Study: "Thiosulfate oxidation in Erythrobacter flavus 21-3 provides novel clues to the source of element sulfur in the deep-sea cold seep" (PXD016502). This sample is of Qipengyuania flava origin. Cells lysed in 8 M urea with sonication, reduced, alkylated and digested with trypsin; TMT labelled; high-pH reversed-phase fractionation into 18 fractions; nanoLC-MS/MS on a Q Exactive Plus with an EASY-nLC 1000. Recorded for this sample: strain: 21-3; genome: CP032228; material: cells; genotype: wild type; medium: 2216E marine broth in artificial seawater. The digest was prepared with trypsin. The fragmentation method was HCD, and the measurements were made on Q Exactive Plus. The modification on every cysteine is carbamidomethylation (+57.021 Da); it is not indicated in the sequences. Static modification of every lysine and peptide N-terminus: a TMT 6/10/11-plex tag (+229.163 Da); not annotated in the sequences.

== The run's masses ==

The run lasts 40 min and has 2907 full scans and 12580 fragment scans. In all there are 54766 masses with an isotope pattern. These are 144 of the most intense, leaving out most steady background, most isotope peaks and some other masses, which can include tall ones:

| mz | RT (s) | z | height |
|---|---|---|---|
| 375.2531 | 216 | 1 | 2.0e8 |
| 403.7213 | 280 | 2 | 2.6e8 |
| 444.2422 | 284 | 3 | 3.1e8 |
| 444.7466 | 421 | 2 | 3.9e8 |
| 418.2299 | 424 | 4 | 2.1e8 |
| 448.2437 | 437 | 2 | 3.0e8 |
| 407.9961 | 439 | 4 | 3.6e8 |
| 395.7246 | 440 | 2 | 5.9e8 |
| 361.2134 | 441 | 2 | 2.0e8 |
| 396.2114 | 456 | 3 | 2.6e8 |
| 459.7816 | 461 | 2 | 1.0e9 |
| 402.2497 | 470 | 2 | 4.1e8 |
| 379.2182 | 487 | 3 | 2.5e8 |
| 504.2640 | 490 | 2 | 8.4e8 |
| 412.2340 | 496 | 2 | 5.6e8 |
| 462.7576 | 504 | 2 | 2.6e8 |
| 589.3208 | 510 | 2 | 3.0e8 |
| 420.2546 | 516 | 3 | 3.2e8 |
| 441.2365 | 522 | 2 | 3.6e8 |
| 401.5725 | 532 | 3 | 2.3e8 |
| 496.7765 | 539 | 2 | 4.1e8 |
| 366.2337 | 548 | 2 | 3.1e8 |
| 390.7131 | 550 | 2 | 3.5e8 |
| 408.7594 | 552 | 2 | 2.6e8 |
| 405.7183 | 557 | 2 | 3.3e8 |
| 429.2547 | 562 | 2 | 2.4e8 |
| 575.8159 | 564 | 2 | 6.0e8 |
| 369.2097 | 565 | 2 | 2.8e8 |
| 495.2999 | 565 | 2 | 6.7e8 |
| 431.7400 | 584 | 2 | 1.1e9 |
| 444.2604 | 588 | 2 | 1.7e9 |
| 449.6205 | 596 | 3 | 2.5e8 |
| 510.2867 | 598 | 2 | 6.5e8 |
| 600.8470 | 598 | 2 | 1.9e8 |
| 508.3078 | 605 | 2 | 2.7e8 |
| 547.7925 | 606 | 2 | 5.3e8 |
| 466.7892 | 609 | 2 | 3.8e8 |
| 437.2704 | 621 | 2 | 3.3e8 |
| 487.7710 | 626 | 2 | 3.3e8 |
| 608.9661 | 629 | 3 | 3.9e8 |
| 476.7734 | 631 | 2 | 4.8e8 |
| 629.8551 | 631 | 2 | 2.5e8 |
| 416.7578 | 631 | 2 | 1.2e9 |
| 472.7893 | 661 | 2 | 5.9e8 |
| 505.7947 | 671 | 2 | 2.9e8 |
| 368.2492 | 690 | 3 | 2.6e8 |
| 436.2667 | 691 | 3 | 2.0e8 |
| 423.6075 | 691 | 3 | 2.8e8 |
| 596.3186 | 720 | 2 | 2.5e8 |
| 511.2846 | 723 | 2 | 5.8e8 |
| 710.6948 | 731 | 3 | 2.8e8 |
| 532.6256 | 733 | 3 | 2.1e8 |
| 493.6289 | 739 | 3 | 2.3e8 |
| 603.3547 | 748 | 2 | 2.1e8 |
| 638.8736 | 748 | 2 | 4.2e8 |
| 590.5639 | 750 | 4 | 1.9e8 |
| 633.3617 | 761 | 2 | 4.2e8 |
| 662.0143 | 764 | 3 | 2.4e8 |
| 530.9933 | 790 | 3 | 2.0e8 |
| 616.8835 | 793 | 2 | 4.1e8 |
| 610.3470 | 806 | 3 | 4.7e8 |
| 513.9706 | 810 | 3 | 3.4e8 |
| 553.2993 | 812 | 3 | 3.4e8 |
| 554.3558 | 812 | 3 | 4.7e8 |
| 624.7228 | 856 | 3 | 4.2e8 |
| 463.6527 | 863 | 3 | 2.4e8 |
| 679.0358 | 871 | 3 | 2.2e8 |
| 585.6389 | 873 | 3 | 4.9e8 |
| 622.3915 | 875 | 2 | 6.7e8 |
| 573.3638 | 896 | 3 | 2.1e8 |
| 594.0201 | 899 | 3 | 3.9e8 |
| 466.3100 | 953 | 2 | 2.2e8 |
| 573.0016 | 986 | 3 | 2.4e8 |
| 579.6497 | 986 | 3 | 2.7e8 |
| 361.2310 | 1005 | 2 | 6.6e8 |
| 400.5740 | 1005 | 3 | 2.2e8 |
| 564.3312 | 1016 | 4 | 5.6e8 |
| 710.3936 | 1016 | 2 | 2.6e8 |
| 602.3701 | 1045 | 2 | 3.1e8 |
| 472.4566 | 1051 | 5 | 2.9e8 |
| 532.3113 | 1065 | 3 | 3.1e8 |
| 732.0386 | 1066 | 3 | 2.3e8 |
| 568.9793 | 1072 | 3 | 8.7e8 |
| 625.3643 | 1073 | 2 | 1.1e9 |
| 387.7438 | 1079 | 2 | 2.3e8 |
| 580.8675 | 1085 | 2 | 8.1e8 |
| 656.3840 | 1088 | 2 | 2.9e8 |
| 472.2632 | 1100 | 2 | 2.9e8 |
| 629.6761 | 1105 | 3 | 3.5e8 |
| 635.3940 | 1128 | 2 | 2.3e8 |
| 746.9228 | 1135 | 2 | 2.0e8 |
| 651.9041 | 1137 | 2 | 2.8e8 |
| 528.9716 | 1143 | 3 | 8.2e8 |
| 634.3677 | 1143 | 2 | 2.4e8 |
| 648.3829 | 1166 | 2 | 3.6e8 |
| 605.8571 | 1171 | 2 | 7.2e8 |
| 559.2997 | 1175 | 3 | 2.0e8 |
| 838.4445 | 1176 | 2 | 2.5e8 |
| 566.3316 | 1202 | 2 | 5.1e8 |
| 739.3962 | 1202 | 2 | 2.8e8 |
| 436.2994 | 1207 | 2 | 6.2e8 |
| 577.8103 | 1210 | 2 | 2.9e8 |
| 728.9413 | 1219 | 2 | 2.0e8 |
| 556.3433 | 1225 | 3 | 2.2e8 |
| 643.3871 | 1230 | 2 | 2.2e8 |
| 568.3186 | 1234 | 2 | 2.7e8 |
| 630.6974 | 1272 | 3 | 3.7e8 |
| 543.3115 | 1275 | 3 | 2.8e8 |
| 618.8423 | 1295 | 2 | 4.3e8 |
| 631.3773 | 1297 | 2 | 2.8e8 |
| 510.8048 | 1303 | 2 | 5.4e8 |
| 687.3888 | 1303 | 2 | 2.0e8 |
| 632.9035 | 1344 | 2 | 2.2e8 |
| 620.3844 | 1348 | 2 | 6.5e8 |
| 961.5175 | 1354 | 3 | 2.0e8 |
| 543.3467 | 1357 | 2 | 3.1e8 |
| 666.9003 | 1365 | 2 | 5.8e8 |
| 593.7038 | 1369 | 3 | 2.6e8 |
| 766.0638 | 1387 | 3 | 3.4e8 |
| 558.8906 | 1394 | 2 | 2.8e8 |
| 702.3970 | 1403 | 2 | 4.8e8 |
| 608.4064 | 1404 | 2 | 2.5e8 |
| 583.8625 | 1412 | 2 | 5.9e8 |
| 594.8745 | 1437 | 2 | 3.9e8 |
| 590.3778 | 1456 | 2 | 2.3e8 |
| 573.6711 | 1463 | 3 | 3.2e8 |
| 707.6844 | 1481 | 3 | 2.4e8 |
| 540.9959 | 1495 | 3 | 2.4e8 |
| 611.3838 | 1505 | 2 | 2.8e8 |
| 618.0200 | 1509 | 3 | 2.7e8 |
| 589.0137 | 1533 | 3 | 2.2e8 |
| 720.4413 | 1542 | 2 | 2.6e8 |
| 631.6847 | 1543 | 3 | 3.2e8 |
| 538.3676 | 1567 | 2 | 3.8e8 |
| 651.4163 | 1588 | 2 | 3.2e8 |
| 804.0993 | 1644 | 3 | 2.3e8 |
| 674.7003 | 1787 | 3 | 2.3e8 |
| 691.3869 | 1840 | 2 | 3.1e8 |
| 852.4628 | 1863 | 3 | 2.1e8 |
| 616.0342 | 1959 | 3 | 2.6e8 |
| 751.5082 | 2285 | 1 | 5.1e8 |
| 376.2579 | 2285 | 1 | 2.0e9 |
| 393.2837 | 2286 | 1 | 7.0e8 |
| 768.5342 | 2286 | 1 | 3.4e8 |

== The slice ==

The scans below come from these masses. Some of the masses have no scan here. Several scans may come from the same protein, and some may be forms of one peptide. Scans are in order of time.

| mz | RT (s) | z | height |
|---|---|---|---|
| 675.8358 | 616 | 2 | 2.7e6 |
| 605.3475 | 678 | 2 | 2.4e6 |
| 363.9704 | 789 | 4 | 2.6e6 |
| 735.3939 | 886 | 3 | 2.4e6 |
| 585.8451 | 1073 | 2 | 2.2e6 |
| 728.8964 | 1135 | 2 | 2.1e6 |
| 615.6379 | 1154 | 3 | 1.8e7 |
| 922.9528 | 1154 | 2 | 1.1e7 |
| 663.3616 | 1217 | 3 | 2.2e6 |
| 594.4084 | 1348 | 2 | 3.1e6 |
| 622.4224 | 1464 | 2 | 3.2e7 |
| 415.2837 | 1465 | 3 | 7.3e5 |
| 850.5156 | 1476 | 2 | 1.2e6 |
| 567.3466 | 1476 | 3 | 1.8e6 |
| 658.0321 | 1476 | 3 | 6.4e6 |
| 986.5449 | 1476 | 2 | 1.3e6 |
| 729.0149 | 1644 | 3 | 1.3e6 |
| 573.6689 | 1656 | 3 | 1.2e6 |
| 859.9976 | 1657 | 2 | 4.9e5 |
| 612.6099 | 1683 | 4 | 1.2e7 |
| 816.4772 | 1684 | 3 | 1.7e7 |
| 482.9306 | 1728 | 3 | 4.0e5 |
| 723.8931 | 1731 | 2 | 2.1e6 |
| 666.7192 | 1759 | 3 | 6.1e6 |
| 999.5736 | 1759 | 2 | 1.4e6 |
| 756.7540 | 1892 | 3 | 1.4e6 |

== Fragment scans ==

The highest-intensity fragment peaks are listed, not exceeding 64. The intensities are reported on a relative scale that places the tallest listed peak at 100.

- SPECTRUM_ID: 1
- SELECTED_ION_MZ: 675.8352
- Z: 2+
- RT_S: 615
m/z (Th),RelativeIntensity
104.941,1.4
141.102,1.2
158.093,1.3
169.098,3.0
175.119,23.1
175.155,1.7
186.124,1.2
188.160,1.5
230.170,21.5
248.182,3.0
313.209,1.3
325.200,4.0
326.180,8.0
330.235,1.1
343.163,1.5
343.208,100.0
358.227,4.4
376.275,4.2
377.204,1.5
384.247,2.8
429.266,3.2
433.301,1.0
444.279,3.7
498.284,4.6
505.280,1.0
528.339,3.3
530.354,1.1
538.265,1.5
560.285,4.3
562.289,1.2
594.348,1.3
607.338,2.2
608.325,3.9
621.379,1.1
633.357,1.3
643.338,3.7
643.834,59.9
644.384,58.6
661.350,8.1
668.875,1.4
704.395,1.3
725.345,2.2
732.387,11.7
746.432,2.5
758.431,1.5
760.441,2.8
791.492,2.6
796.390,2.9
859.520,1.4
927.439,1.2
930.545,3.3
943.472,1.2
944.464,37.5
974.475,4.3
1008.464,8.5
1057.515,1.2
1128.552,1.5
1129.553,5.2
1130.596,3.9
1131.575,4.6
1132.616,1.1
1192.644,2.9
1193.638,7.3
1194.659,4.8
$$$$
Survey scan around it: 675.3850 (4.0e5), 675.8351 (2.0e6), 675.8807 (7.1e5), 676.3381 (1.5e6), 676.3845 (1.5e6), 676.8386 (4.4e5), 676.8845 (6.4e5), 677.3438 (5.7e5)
Best hit: M[Oxidation]ANYAPDPAR
Assignment confidence: 99%
From: 3-hydroxybutyryl-CoA dehydrogenase (EKJ_01460, A0A3T1CE90, Qipengyuania flava)
What each peak is: y1-17 158.093; y1 175.119; intact tag 230.170; y3-18 325.200; y3-17 326.180; y3 343.208; b1 377.204; b2-64 384.247; b3-64 498.284; y5-17 538.265; b3 562.289; y6-18 608.325; precursor-64(2+) 643.834; b4-64 661.350; b4 725.345; b5-64 732.387; b5 796.390; b7-64 944.464; y9 974.475; b7 1008.464

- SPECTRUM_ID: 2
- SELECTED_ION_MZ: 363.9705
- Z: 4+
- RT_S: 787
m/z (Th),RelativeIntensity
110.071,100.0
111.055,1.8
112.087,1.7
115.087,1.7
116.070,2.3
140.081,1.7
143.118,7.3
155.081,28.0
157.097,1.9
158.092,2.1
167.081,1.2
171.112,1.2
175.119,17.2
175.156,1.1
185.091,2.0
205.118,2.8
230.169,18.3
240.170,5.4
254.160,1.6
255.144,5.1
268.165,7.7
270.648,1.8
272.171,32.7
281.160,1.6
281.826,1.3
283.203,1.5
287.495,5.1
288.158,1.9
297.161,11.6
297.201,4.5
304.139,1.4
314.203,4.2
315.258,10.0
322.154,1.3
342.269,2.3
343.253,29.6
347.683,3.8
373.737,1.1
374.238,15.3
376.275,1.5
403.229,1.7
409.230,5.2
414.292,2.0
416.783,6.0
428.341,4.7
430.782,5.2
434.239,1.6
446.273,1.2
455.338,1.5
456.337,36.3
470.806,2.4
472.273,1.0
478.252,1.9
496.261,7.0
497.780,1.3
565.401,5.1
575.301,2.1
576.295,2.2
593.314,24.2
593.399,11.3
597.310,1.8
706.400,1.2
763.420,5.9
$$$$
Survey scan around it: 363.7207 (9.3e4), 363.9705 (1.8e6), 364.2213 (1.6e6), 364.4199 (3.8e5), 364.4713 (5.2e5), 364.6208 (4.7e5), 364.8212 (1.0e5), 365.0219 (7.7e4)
Best hit: ILHPGLPSHPR
Assignment confidence: 99%
From: O-succinylhomoserine sulfhydrylase (metZ, A0A5P6NDI6, Qipengyuania flava)
What each peak is: Imm-H 110.071; Imm-R-17 112.087; internal GL-28 143.118; internal PG 155.081; internal PS-28 157.097; y1-17 158.092; internal PS-18 167.081; internal GL 171.112; y1 175.119; internal PS 185.091; y3(2+) 205.118; intact tag 230.169; y2-18 254.160; y7(3+) 255.144; internal PGL 268.165; y2 272.171; y8(3+) 287.495; y5-18(2+) 288.158; y5(2+) 297.161; b3(2+) 297.201; a1 315.258; b1 343.253; b5(2+) 374.238; y3 409.230; a2 428.341; b6(2+) 430.782; b2 456.337; y4-18 478.252; y4 496.261; a3 565.401; y5-18 575.301; y5 593.314; b3 593.399; y6 706.400; y7 763.420

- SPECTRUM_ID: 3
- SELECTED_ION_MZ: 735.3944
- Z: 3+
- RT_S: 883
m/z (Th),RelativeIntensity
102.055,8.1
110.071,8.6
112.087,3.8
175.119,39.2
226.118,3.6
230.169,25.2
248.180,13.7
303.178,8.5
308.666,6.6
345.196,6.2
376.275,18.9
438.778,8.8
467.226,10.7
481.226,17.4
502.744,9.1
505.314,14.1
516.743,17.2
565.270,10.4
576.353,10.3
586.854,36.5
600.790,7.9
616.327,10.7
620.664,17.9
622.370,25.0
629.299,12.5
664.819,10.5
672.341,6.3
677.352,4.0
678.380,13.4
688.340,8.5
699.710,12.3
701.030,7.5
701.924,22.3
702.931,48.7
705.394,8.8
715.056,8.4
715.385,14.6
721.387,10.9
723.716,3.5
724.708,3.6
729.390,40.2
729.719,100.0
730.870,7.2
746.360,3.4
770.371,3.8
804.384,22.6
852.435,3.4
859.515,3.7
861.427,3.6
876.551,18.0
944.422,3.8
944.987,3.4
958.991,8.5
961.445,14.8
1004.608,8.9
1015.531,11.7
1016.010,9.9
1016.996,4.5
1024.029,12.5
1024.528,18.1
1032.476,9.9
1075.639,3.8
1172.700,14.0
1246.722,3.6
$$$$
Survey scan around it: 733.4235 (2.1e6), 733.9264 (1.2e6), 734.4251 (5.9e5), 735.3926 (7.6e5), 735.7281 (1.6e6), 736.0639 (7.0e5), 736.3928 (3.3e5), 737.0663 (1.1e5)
Best hit: unidentified

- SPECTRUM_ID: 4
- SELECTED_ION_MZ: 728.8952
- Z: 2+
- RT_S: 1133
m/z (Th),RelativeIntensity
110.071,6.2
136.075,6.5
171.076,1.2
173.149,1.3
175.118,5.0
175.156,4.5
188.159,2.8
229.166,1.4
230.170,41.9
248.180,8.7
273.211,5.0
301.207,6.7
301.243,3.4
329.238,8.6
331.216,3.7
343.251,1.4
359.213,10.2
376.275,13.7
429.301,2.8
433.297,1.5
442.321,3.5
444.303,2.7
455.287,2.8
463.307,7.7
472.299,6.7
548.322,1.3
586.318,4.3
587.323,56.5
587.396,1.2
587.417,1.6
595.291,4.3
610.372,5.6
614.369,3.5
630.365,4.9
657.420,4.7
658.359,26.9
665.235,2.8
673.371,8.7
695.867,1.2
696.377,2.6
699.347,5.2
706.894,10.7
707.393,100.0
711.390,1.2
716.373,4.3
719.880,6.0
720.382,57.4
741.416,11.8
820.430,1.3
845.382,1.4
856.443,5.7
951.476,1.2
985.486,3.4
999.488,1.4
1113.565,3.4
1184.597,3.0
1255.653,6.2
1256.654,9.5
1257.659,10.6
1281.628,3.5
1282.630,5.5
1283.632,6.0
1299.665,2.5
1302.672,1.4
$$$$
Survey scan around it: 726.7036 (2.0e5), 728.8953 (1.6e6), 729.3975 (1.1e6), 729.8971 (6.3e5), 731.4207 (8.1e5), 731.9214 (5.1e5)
Best hit: no confident match

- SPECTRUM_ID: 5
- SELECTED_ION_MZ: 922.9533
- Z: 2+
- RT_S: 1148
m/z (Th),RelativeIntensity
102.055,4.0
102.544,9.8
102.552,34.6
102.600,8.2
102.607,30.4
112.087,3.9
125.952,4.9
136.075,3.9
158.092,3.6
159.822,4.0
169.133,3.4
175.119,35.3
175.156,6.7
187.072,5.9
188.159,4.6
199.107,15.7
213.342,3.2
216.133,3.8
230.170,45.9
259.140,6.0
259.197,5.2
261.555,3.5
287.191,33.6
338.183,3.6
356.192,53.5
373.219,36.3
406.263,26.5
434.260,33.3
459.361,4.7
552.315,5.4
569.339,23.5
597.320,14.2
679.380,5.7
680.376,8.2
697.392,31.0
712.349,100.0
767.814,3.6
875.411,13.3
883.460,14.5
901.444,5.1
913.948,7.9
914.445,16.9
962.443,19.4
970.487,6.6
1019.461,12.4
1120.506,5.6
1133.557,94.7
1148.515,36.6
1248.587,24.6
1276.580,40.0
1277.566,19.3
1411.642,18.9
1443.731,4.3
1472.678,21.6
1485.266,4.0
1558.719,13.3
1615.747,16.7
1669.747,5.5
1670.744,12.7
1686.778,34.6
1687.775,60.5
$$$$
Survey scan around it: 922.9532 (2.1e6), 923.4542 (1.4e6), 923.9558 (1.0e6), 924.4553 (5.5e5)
Best hit: GFYDYSGEQPVPTR
Assignment confidence: 99%
From: 3-hydroxybutyryl-CoA dehydrogenase (EKJ_01460, A0A3T1CE90, Qipengyuania flava)
What each peak is: Imm-E 102.055; Imm-R-17 112.087; Imm-Y 136.075; y1-17 158.092; y1 175.119; internal GE 187.072; internal PT 199.107; intact tag 230.170; y2-17 259.140; a1 259.197; b1 287.191; y3-17 356.192; y3 373.219; a2 406.263; b2 434.260; y5-17 552.315; y5 569.339; b3 597.320; y6-18 679.380; y6-17 680.376; y6 697.392; b4 712.349; b5 875.411; y8 883.460; precursor-18(2+) 913.948; precursor-17(2+) 914.445; b6 962.443; y9 970.487; b7 1019.461; a8 1120.506; y10 1133.557; b8 1148.515; y11 1248.587; b9 1276.580; y12 1411.642; b11 1472.678; y13 1558.719

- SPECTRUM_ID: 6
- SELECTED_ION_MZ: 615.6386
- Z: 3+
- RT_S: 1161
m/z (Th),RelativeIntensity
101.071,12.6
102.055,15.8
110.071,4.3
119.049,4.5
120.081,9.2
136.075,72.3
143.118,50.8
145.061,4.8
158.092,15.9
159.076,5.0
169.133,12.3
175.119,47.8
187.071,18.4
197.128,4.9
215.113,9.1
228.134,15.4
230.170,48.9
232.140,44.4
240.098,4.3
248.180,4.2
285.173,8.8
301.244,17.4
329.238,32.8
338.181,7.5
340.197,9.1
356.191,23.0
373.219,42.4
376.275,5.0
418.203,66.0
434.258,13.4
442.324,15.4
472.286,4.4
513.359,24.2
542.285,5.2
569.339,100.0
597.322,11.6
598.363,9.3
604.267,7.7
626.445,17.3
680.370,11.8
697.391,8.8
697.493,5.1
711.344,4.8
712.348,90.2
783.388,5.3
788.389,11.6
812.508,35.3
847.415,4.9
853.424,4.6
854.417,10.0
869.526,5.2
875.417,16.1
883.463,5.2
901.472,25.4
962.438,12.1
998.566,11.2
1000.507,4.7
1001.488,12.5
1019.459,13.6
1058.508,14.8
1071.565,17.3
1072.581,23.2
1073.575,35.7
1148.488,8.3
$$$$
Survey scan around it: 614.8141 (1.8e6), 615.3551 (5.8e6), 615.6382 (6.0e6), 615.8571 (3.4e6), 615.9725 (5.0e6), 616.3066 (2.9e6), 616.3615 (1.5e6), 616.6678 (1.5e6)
Same neutral mass as scan 5, at another charge and at about the same time. Shared peaks include scan 5's b5, b6, b7, y1, y3, y5, y6 and y8.
Best hit: GFYDYSGEQPVPTR
Assignment confidence: 99%
From: 3-hydroxybutyryl-CoA dehydrogenase (EKJ_01460, A0A3T1CE90, Qipengyuania flava)
What each peak is: Imm-Q 101.071; Imm-E 102.055; Imm-F 120.081; Imm-Y 136.075; internal SG 145.061; y1-17 158.092; internal GE-28 159.076; internal PV-28 169.133; y1 175.119; internal GE 187.071; internal PV 197.128; y4-17(2+) 228.134; intact tag 230.170; y5(2+) 285.173; y6-18(2+) 340.197; y3-17 356.191; y3 373.219; b2 434.258; y4 472.286; y5 569.339; b3 597.322; y6-17 680.370; y6 697.391; b4 712.348; a5 847.415; b5 875.417; y8 883.463; b6 962.438; b7 1019.459

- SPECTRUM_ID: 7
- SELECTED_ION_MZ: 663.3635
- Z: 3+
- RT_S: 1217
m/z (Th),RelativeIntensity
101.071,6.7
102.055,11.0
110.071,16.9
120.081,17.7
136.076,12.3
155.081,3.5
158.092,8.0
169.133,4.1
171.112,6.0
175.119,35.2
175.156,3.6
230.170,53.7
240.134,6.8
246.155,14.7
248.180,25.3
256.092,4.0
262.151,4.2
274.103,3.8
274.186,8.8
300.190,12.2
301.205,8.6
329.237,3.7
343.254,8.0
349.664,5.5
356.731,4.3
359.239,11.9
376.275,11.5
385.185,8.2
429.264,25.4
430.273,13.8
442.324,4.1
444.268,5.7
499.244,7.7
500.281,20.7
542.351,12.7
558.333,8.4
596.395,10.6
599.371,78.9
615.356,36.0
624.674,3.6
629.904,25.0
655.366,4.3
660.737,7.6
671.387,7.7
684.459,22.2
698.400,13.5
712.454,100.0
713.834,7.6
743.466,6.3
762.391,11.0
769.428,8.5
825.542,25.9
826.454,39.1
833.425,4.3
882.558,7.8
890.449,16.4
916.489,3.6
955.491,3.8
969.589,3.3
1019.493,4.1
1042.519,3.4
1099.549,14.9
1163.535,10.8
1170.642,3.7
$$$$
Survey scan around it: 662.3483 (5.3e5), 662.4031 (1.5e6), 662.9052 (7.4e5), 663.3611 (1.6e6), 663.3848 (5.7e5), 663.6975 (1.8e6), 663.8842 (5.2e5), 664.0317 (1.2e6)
Best hit: AQIGIIGSEGAM[Oxidation]GQALAR
Assignment confidence: 99%
From: 4-hydroxy-tetrahydrodipicolinate reductase (dapB, A0A5P6N786, Qipengyuania flava)
What each peak is: Imm-Q 101.071; Imm-E 102.055; y1-17 158.092; internal IG 171.112; y1 175.119; intact tag 230.170; y2 246.155; internal GSE-18 256.092; internal GSE 274.103; b1 301.205; y3 359.239; b2 429.264; y4 430.273; b3 542.351; y5 558.333; b4 599.371; y6 615.356; a5 684.459; b5 712.454; y7 762.391; y8-64 769.428; b6 825.542; y9-64 826.454; y8 833.425; b7 882.558; y9 890.449; y10-64 955.491; b8 969.589; y10 1019.493; y11-64 1042.519; y12-64 1099.549; y12 1163.535

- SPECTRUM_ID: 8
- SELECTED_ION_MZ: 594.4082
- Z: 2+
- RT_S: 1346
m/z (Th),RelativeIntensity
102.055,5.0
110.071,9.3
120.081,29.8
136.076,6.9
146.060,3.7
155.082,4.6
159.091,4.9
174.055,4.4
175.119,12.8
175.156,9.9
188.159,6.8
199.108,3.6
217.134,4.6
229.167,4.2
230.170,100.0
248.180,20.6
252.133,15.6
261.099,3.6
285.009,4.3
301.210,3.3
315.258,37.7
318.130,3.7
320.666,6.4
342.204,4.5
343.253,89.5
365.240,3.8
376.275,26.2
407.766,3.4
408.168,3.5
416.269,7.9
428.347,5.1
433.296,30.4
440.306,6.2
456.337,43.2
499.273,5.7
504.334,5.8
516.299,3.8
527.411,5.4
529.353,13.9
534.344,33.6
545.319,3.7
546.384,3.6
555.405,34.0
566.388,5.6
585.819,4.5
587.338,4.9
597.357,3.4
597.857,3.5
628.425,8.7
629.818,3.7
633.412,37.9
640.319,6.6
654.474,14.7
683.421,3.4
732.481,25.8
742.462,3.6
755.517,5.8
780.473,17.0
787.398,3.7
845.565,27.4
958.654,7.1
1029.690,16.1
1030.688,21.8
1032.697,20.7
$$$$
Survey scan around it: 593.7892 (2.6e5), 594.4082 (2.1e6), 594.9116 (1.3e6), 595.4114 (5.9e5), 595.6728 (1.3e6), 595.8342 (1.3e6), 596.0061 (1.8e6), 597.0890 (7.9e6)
Best hit: no reliable match

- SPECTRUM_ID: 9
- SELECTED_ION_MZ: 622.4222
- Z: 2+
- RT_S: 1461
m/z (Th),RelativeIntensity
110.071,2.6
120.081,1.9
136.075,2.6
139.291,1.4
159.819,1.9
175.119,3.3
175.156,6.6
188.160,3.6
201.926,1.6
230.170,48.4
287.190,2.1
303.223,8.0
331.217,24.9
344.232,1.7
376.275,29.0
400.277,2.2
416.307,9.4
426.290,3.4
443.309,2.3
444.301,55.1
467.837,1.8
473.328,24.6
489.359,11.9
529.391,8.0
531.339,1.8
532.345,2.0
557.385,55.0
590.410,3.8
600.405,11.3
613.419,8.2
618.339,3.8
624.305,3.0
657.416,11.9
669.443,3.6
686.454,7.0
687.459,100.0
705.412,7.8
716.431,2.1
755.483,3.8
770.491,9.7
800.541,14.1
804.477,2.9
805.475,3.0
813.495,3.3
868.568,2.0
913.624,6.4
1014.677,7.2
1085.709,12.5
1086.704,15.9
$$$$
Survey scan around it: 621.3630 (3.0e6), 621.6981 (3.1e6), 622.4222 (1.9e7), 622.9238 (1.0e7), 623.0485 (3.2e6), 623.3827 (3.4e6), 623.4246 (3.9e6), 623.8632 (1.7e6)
Best hit: TLLPTLK
Assignment confidence: 99%
From: Short-chain dehydrogenase (EKJ_01530, A0A3T1CEA9, Qipengyuania flava)
What each peak is: intact tag 230.170; a1 303.223; b1 331.217; y4(2+) 344.232; y1 376.275; a2 416.307; b2-18 426.290; b2 444.301; y2 489.359; a3 529.391; b3 557.385; y3 590.410; precursor-18(2+) 613.419; y4-18 669.443; y4 687.459; b5 755.483; y5 800.541; b6 868.568; y6 913.624

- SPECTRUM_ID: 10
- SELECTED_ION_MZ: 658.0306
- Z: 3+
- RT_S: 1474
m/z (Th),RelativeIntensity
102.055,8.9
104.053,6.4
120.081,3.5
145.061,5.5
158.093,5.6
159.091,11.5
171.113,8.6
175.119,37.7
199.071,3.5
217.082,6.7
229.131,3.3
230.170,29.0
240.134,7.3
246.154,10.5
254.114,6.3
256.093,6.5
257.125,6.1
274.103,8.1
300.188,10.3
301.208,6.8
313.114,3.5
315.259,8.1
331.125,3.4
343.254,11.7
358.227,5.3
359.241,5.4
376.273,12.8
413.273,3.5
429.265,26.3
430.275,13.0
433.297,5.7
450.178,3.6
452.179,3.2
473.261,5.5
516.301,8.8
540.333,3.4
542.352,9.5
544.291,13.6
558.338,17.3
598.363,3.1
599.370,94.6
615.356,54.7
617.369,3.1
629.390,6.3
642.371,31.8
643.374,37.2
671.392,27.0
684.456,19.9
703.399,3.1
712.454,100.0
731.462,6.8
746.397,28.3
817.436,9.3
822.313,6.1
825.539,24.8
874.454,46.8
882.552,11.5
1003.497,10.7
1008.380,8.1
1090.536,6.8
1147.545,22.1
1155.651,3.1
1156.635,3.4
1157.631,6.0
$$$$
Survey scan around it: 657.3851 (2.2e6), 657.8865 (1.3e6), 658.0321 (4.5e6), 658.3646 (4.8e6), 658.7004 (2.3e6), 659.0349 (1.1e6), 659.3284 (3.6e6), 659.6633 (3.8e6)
Against scan 7, this peptide measures about 16.00 Da lighter. Shared peaks include that scan's b6, b7, y1, y2, y3, y4, y5 and y6. Moved by the same mass: scan 7's y7 to 746.397, y8 to 817.436, y9 to 874.454, y10 to 1003.497, y12 to 1147.545.
Best hit: AQIGIIGSEGAMGQALAR
Assignment confidence: 99%
From: 4-hydroxy-tetrahydrodipicolinate reductase (dapB, A0A5P6N786, Qipengyuania flava)
What each peak is: Imm-E 102.055; Imm-M 104.053; internal GS 145.061; y1-17 158.093; internal IG 171.113; y1 175.119; internal SE-18 199.071; internal SE 217.082; y2-17 229.131; intact tag 230.170; y2 246.154; internal GSE-18 256.093; internal GQA 257.125; internal GSE 274.103; b1 301.208; internal GSEG 331.125; y3 359.241; b2 429.265; y4 430.275; b3 542.352; y5 558.338; b4 599.370; y6 615.356; a5 684.456; b5 712.454; y7 746.397; y8 817.436; b6 825.539; y9 874.454; b7 882.552; y10 1003.497; y11 1090.536; y12 1147.545; b10 1155.651

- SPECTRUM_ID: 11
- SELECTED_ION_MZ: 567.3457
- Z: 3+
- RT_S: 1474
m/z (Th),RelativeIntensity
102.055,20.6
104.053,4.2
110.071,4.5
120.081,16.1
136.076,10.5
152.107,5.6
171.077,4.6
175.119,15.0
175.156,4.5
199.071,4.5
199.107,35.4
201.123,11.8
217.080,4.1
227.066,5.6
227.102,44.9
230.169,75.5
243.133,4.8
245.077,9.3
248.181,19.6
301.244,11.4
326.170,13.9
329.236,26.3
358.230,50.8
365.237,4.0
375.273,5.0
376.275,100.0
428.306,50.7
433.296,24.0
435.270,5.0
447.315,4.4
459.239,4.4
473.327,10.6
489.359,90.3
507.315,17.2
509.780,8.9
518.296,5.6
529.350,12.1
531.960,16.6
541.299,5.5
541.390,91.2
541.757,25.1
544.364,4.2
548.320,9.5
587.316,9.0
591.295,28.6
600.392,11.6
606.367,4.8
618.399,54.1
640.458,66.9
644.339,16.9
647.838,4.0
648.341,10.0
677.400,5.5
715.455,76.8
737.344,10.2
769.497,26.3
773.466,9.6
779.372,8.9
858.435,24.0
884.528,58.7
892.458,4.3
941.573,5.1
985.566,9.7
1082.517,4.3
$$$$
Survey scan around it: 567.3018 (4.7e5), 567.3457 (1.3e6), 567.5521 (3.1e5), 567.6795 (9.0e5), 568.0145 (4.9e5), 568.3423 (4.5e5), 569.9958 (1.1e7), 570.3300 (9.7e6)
Best hit: VVLVEDTPELK
Assignment confidence: 99%
From: Type IV secretion system protein (virB11, A0A5P6NE77, Qipengyuania flava)
What each peak is: Imm-E 102.055; internal DT-18 199.071; internal TP 199.107; internal DT 217.080; internal ED-18 227.066; internal PE 227.102; intact tag 230.169; internal EL 243.133; internal ED 245.077; a1 301.244; b1 329.236; y4(2+) 358.230; y1 376.275; b2 428.306; y2 489.359; b3 541.390; y3-18 600.392; y3 618.399; b4 640.458; y4 715.455; b5 769.497; b6 884.528; b7 985.566

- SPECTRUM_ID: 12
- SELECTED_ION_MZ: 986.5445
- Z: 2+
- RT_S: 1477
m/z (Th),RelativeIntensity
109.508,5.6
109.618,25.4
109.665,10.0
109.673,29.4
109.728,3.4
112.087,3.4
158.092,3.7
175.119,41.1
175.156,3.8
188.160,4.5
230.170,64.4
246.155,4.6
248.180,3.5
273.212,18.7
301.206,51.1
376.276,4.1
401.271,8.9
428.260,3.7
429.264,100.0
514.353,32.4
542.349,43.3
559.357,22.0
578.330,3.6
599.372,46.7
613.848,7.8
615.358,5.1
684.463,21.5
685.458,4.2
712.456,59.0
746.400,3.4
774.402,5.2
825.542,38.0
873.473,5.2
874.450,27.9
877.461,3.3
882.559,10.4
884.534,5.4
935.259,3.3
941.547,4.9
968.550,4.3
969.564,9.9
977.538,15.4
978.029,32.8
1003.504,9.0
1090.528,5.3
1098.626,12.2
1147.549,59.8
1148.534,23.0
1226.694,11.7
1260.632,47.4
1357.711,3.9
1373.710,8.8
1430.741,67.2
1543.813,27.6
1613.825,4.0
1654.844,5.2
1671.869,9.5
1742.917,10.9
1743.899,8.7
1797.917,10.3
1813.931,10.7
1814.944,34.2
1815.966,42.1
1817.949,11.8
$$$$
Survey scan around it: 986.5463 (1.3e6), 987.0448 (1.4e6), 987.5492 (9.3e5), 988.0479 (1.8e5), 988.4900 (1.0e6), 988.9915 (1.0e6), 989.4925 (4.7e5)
The same neutral mass as scan 10, at another charge and at about the same time. Shared peaks include scan 10's y1, y2, y6, y7, y9, y10, y11 and y12.
Best hit: AQIGIIGSEGAMGQALAR
Assignment confidence: 99%
From: 4-hydroxy-tetrahydrodipicolinate reductase (dapB, A0A5P6N786, Qipengyuania flava)
What each peak is: Imm-R-17 112.087; y1-17 158.092; y1 175.119; intact tag 230.170; y2 246.155; a1 273.212; b1 301.206; a2 401.271; b2 429.264; a3 514.353; b3 542.349; b4 599.372; y6 615.358; a5 684.463; b5 712.456; y7 746.400; b6 825.542; y9 874.450; b7 882.559; precursor-18(2+) 977.538; precursor-17(2+) 978.029; y10 1003.504; y11 1090.528; b9 1098.626; y12 1147.549; b11 1226.694; y13 1260.632; b12 1357.711; y14 1373.710; y15 1430.741; y16 1543.813; b15 1613.825; y17-17 1654.844; y17 1671.869

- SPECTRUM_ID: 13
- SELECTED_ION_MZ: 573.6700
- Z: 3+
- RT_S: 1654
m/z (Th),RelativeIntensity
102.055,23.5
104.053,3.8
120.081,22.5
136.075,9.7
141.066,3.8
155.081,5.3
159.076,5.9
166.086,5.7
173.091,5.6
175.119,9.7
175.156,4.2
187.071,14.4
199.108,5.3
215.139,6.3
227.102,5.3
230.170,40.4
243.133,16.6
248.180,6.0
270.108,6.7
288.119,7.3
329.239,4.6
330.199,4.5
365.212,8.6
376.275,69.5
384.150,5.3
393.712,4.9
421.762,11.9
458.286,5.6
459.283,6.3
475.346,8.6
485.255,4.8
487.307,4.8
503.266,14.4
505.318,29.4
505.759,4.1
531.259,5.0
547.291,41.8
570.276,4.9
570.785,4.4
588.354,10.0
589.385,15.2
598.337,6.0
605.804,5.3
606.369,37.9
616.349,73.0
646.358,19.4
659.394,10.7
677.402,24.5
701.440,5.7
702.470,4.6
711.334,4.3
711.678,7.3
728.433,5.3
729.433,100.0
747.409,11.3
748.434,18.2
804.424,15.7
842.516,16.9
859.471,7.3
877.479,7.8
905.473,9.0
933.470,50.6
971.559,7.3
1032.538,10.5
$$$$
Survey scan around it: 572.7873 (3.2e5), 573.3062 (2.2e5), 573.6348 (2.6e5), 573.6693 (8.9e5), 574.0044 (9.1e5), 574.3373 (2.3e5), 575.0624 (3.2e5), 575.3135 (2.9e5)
Best hit: DASLIIEAATEK
Assignment confidence: 99%
From: 3-hydroxybutyryl-CoA dehydrogenase (EKJ_01460, A0A3T1CE90, Qipengyuania flava)
What each peak is: Imm-E 102.055; internal AS-18 141.066; internal AT-18 155.081; internal AS 159.076; internal AT 173.091; internal IE-28 215.139; intact tag 230.170; internal IE 243.133; y4-18(2+) 330.199; y1 376.275; b3-18 485.255; y2-18 487.307; b3 503.266; y2 505.318; y3-18 588.354; b4-18 598.337; y3 606.369; b4 616.349; y4-18 659.394; y4 677.402; a5 701.440; b5 729.433; y5 748.434; b6 842.516; y6-18 859.471; y6 877.479; b7 971.559

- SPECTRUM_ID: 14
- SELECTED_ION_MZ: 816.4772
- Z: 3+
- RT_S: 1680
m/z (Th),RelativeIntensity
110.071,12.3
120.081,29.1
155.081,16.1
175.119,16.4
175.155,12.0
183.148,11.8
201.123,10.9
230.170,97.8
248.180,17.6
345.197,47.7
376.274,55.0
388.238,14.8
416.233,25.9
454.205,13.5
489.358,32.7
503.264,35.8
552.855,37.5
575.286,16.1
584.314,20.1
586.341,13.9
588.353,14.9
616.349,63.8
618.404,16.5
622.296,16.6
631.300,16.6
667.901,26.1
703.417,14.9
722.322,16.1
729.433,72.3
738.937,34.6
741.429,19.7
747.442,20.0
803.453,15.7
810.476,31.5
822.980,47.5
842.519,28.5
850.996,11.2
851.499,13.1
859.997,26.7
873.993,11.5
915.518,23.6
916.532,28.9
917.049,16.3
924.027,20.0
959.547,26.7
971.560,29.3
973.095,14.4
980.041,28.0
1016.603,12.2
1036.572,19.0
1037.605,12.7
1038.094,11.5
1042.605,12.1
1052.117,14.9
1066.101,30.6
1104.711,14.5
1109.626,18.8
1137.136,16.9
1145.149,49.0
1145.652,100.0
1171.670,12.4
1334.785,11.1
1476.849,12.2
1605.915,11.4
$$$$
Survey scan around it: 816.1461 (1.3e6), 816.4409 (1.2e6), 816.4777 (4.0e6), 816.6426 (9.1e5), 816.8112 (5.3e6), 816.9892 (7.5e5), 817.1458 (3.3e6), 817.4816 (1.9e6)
Against scan 13, this peptide measures about 728.42 Da heavier. Recurring here: scan 13's b3, b4, b5, b6, b7 and y1. Shifted by that mass: scan 13's y3 to 1334.785 (y7 here), y5 to 1476.849 (y9 here), y6 to 1605.915 (y10 here).
Best hit: DASLIIEAATEKEEIK
Assignment confidence: 99%
From: 3-hydroxybutyryl-CoA dehydrogenase (EKJ_01460, A0A3T1CE90, Qipengyuania flava)
What each peak is: internal SL 201.123; intact tag 230.170; b1 345.197; y1 376.274; a2 388.238; b2 416.233; y2 489.358; b3 503.264; y5(2+) 552.855; a4 588.353; b4 616.349; y3 618.404; y7(2+) 667.901; y8(2+) 703.417; b5 729.433; y9(2+) 738.937; y4 747.442; y10(2+) 803.453; precursor-18(3+) 810.476; b6 842.519; b12(2+) 850.996; y11-17(2+) 851.499; y11(2+) 859.997; b13(2+) 915.518; y12(2+) 916.532; b7 971.560; y13(2+) 973.095; b14(2+) 980.041; y14(2+) 1016.603; b15(2+) 1036.572; b8 1042.605; y15(2+) 1052.117; y5 1104.711; y7 1334.785; y9 1476.849; y10 1605.915

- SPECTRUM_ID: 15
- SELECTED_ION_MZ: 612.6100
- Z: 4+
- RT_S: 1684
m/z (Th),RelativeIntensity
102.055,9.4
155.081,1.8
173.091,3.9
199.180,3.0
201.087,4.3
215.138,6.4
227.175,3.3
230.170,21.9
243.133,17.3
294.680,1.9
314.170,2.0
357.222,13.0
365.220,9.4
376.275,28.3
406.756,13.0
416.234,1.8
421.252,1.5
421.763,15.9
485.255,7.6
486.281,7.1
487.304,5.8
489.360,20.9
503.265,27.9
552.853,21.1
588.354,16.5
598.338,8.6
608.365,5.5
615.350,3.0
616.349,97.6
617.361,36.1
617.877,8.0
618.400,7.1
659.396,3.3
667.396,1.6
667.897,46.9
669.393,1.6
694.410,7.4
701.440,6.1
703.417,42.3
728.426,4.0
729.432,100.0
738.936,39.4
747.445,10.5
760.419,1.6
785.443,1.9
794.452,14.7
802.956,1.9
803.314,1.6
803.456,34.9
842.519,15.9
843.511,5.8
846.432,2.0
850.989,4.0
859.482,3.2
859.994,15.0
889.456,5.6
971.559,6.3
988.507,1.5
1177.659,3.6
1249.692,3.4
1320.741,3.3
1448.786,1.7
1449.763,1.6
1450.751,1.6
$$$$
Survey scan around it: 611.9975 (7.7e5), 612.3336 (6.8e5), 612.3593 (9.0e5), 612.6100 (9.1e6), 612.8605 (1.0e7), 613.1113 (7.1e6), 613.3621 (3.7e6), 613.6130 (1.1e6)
Same neutral mass as scan 14, in a different charge state and at about the same time. The peaks in common include that scan's y3, y4, y5(2+), y7(2+), y8(2+), y9(2+), y10(2+) and y11(2+).
Best hit: DASLIIEAATEKEEIK
Assignment confidence: 99%
From: 3-hydroxybutyryl-CoA dehydrogenase (EKJ_01460, A0A3T1CE90, Qipengyuania flava)
What each peak is: Imm-E 102.055; internal AT-18 155.081; internal AT 173.091; internal LI-28 199.180; internal EA 201.087; internal IE-28 215.138; internal LI 227.175; intact tag 230.170; internal IE 243.133; internal IEA 314.170; y4-18(2+) 365.220; y1 376.275; b2 416.234; b3-18 485.255; internal EK 487.304; y2 489.360; b3 503.265; y5(2+) 552.853; a4 588.354; b4-18 598.338; b4 616.349; y3 618.400; y7(2+) 667.897; y8-18(2+) 694.410; a5 701.440; y8(2+) 703.417; b5 729.432; y9(2+) 738.936; y4 747.445; y10-18(2+) 794.452; y10(2+) 803.456; b6 842.519; b12(2+) 850.989; y11(2+) 859.994; b7 971.559

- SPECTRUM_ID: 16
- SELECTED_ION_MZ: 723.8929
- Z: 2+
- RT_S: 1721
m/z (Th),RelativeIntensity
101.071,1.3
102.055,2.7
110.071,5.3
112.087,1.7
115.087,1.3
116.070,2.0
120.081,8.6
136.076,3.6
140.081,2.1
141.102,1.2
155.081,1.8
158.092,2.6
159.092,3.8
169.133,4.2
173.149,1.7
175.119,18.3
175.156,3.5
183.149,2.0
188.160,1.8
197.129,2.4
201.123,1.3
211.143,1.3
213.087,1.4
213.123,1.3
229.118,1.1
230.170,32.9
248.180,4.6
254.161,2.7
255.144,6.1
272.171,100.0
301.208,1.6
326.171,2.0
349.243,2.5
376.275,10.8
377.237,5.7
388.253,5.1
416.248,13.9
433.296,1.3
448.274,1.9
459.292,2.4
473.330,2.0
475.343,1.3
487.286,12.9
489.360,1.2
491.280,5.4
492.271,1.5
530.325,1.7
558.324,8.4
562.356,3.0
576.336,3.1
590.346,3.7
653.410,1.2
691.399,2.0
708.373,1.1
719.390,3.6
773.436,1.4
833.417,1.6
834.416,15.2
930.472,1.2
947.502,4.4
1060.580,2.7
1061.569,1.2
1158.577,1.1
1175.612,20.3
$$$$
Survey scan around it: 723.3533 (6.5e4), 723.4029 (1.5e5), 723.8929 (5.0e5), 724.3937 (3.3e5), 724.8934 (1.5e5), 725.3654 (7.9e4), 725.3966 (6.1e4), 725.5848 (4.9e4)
Best hit: FNVEDIIDPR
Assignment confidence: 99%
From: Propionyl-CoA carboxylase subunit beta (EKJ_08770, A0A3T1CGE7, Qipengyuania flava)
What each peak is: Imm-E 102.055; Imm-R-17 112.087; Imm-F 120.081; y1-17 158.092; y1 175.119; internal VE-28 201.123; internal DP 213.087; internal VE 229.118; intact tag 230.170; y2-18 254.161; y2-17 255.144; y2 272.171; internal IDP 326.171; a1 349.243; b1 377.237; b2 491.280; a3 562.356; b3 590.346; a4 691.399; b4 719.390; b5 834.416; b6-17 930.472; b6 947.502; b7 1060.580; b8-17 1158.577; b8 1175.612

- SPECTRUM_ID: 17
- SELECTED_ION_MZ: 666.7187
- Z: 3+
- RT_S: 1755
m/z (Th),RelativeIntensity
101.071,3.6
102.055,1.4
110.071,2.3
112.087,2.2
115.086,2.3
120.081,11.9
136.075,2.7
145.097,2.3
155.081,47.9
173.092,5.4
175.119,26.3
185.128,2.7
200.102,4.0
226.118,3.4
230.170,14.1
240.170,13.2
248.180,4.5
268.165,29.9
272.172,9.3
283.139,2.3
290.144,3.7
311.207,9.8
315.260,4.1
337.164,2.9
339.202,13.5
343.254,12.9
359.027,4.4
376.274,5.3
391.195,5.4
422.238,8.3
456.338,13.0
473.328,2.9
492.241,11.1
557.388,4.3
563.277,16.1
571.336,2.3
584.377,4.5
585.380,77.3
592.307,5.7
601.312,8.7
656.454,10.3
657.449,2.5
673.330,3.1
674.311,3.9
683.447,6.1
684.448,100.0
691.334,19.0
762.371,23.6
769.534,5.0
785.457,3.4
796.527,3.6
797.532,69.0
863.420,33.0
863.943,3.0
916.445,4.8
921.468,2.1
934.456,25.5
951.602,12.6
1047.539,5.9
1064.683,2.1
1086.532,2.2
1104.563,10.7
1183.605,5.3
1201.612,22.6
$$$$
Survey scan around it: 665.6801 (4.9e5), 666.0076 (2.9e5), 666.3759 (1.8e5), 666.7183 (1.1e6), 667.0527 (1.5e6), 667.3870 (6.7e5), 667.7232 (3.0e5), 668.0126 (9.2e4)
Best hit: LIEVIPGLATAQATTDR
Assignment confidence: 99%
From: 3-hydroxybutyryl-CoA dehydrogenase (EKJ_01460, A0A3T1CE90, Qipengyuania flava)
What each peak is: Imm-Q 101.071; Imm-E 102.055; Imm-R-17 112.087; internal AT-28 145.097; internal PG 155.081; internal AT 173.092; y1 175.119; internal LA 185.128; internal AQ 200.102; intact tag 230.170; internal IPG 268.165; y2 290.144; a1 315.260; y6-18(2+) 337.164; internal PGLA 339.202; b1 343.254; y3 391.195; b2 456.338; y4 492.241; a3 557.388; y5 563.277; b3 585.380; y12-18(2+) 592.307; y12(2+) 601.312; a4 656.454; y6-18 673.330; y6-17 674.311; b4 684.448; y6 691.334; y7 762.371; a5 769.534; b5 797.532; y8 863.420; y9-18 916.445; y9 934.456; b7 951.602; y10 1047.539; b8 1064.683; y11 1104.563; y12-18 1183.605; y12 1201.612

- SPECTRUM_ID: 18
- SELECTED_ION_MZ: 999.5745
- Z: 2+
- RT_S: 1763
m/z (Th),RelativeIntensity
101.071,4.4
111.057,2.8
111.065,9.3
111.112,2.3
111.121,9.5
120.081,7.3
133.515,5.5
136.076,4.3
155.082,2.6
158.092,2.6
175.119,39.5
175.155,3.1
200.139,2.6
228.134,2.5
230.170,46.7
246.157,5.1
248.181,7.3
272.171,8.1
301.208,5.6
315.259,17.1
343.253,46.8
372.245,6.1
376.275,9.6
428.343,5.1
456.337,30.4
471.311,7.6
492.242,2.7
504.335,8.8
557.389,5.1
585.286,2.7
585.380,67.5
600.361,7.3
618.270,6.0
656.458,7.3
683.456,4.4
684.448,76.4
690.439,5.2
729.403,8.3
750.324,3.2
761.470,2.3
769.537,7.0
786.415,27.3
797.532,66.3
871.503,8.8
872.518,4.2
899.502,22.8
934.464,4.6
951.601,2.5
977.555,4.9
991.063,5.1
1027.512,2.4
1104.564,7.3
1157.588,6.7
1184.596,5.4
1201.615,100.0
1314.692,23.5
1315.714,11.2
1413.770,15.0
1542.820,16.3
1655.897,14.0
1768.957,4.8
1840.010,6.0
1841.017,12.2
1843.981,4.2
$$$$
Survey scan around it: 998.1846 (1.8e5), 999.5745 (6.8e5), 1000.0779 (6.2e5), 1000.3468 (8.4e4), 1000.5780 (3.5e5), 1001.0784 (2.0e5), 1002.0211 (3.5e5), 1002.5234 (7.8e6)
The same neutral mass as scan 17, in a different charge state and at about the same time. The peaks in common include that scan's b4, b5, b7, y1, y4, y9, y11 and y12.
Best hit: LIEVIPGLATAQATTDR
Assignment confidence: 99%
From: 3-hydroxybutyryl-CoA dehydrogenase (EKJ_01460, A0A3T1CE90, Qipengyuania flava)
What each peak is: Imm-Q 101.071; internal PG 155.082; y1-17 158.092; y1 175.119; intact tag 230.170; a1 315.259; b1 343.253; a2 428.343; b2 456.337; y4 492.242; a3 557.389; b3 585.380; b4 684.448; a5 769.537; b5 797.532; y9 934.464; b7 951.601; precursor-17(2+) 991.063; y11 1104.564; y12-17 1184.596; y12 1201.615; y13 1314.692; y14 1413.770; y15 1542.820; y16 1655.897

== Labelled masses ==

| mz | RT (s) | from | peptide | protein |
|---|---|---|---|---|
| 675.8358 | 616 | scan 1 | M[Oxidation]ANYAPDPAR | 3-hydroxybutyryl-CoA dehydrogenase (A0A3T1CE90) |
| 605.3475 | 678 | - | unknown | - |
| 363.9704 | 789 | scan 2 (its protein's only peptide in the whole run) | ILHPGLPSHPR | metZ (rests on one peptide) |
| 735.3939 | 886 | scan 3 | unknown | - |
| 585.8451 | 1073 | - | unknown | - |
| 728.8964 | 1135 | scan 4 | unknown | - |
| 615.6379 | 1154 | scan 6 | GFYDYSGEQPVPTR | 3-hydroxybutyryl-CoA dehydrogenase (A0A3T1CE90) |
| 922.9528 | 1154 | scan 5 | GFYDYSGEQPVPTR | 3-hydroxybutyryl-CoA dehydrogenase (A0A3T1CE90) |
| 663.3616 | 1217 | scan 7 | AQIGIIGSEGAM[Oxidation]GQALAR | dapB |
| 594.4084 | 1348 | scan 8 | unknown | - |
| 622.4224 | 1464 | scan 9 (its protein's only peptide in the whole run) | TLLPTLK | Short-chain dehydrogenase (A0A3T1CEA9) (rests on one peptide) |
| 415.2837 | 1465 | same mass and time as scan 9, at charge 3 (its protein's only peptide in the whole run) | TLLPTLK | Short-chain dehydrogenase (A0A3T1CEA9) (rests on one peptide) |
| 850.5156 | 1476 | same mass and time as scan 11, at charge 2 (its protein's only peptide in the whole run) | VVLVEDTPELK | virB11 (rests on one peptide) |
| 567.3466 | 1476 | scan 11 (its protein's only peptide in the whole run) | VVLVEDTPELK | virB11 (rests on one peptide) |
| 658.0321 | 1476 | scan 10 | AQIGIIGSEGAMGQALAR | dapB |
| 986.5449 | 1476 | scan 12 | AQIGIIGSEGAMGQALAR | dapB |
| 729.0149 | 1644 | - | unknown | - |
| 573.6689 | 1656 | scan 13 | DASLIIEAATEK | 3-hydroxybutyryl-CoA dehydrogenase (A0A3T1CE90) |
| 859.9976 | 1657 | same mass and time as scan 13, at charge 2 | DASLIIEAATEK | 3-hydroxybutyryl-CoA dehydrogenase (A0A3T1CE90) |
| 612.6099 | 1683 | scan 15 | DASLIIEAATEKEEIK | 3-hydroxybutyryl-CoA dehydrogenase (A0A3T1CE90) |
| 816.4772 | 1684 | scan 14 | DASLIIEAATEKEEIK | 3-hydroxybutyryl-CoA dehydrogenase (A0A3T1CE90) |
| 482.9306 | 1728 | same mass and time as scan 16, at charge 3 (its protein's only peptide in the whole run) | FNVEDIIDPR | Propionyl-CoA carboxylase subunit beta (A0A3T1CGE7) (rests on one peptide) |
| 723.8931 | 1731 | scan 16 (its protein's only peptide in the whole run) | FNVEDIIDPR | Propionyl-CoA carboxylase subunit beta (A0A3T1CGE7) (rests on one peptide) |
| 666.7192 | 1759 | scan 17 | LIEVIPGLATAQATTDR | 3-hydroxybutyryl-CoA dehydrogenase (A0A3T1CE90) |
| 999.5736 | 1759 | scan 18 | LIEVIPGLATAQATTDR | 3-hydroxybutyryl-CoA dehydrogenase (A0A3T1CE90) |
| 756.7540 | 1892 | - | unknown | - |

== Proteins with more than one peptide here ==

- Scans 1, 5, 6, 13, 14, 15, 17 and 18: 5 peptides of 3-hydroxybutyryl-CoA dehydrogenase (EKJ_01460, A0A3T1CE90, Qipengyuania flava). These scans cover residues 81-96, 125-134, 149-165 and 277-290 of its 290 residues.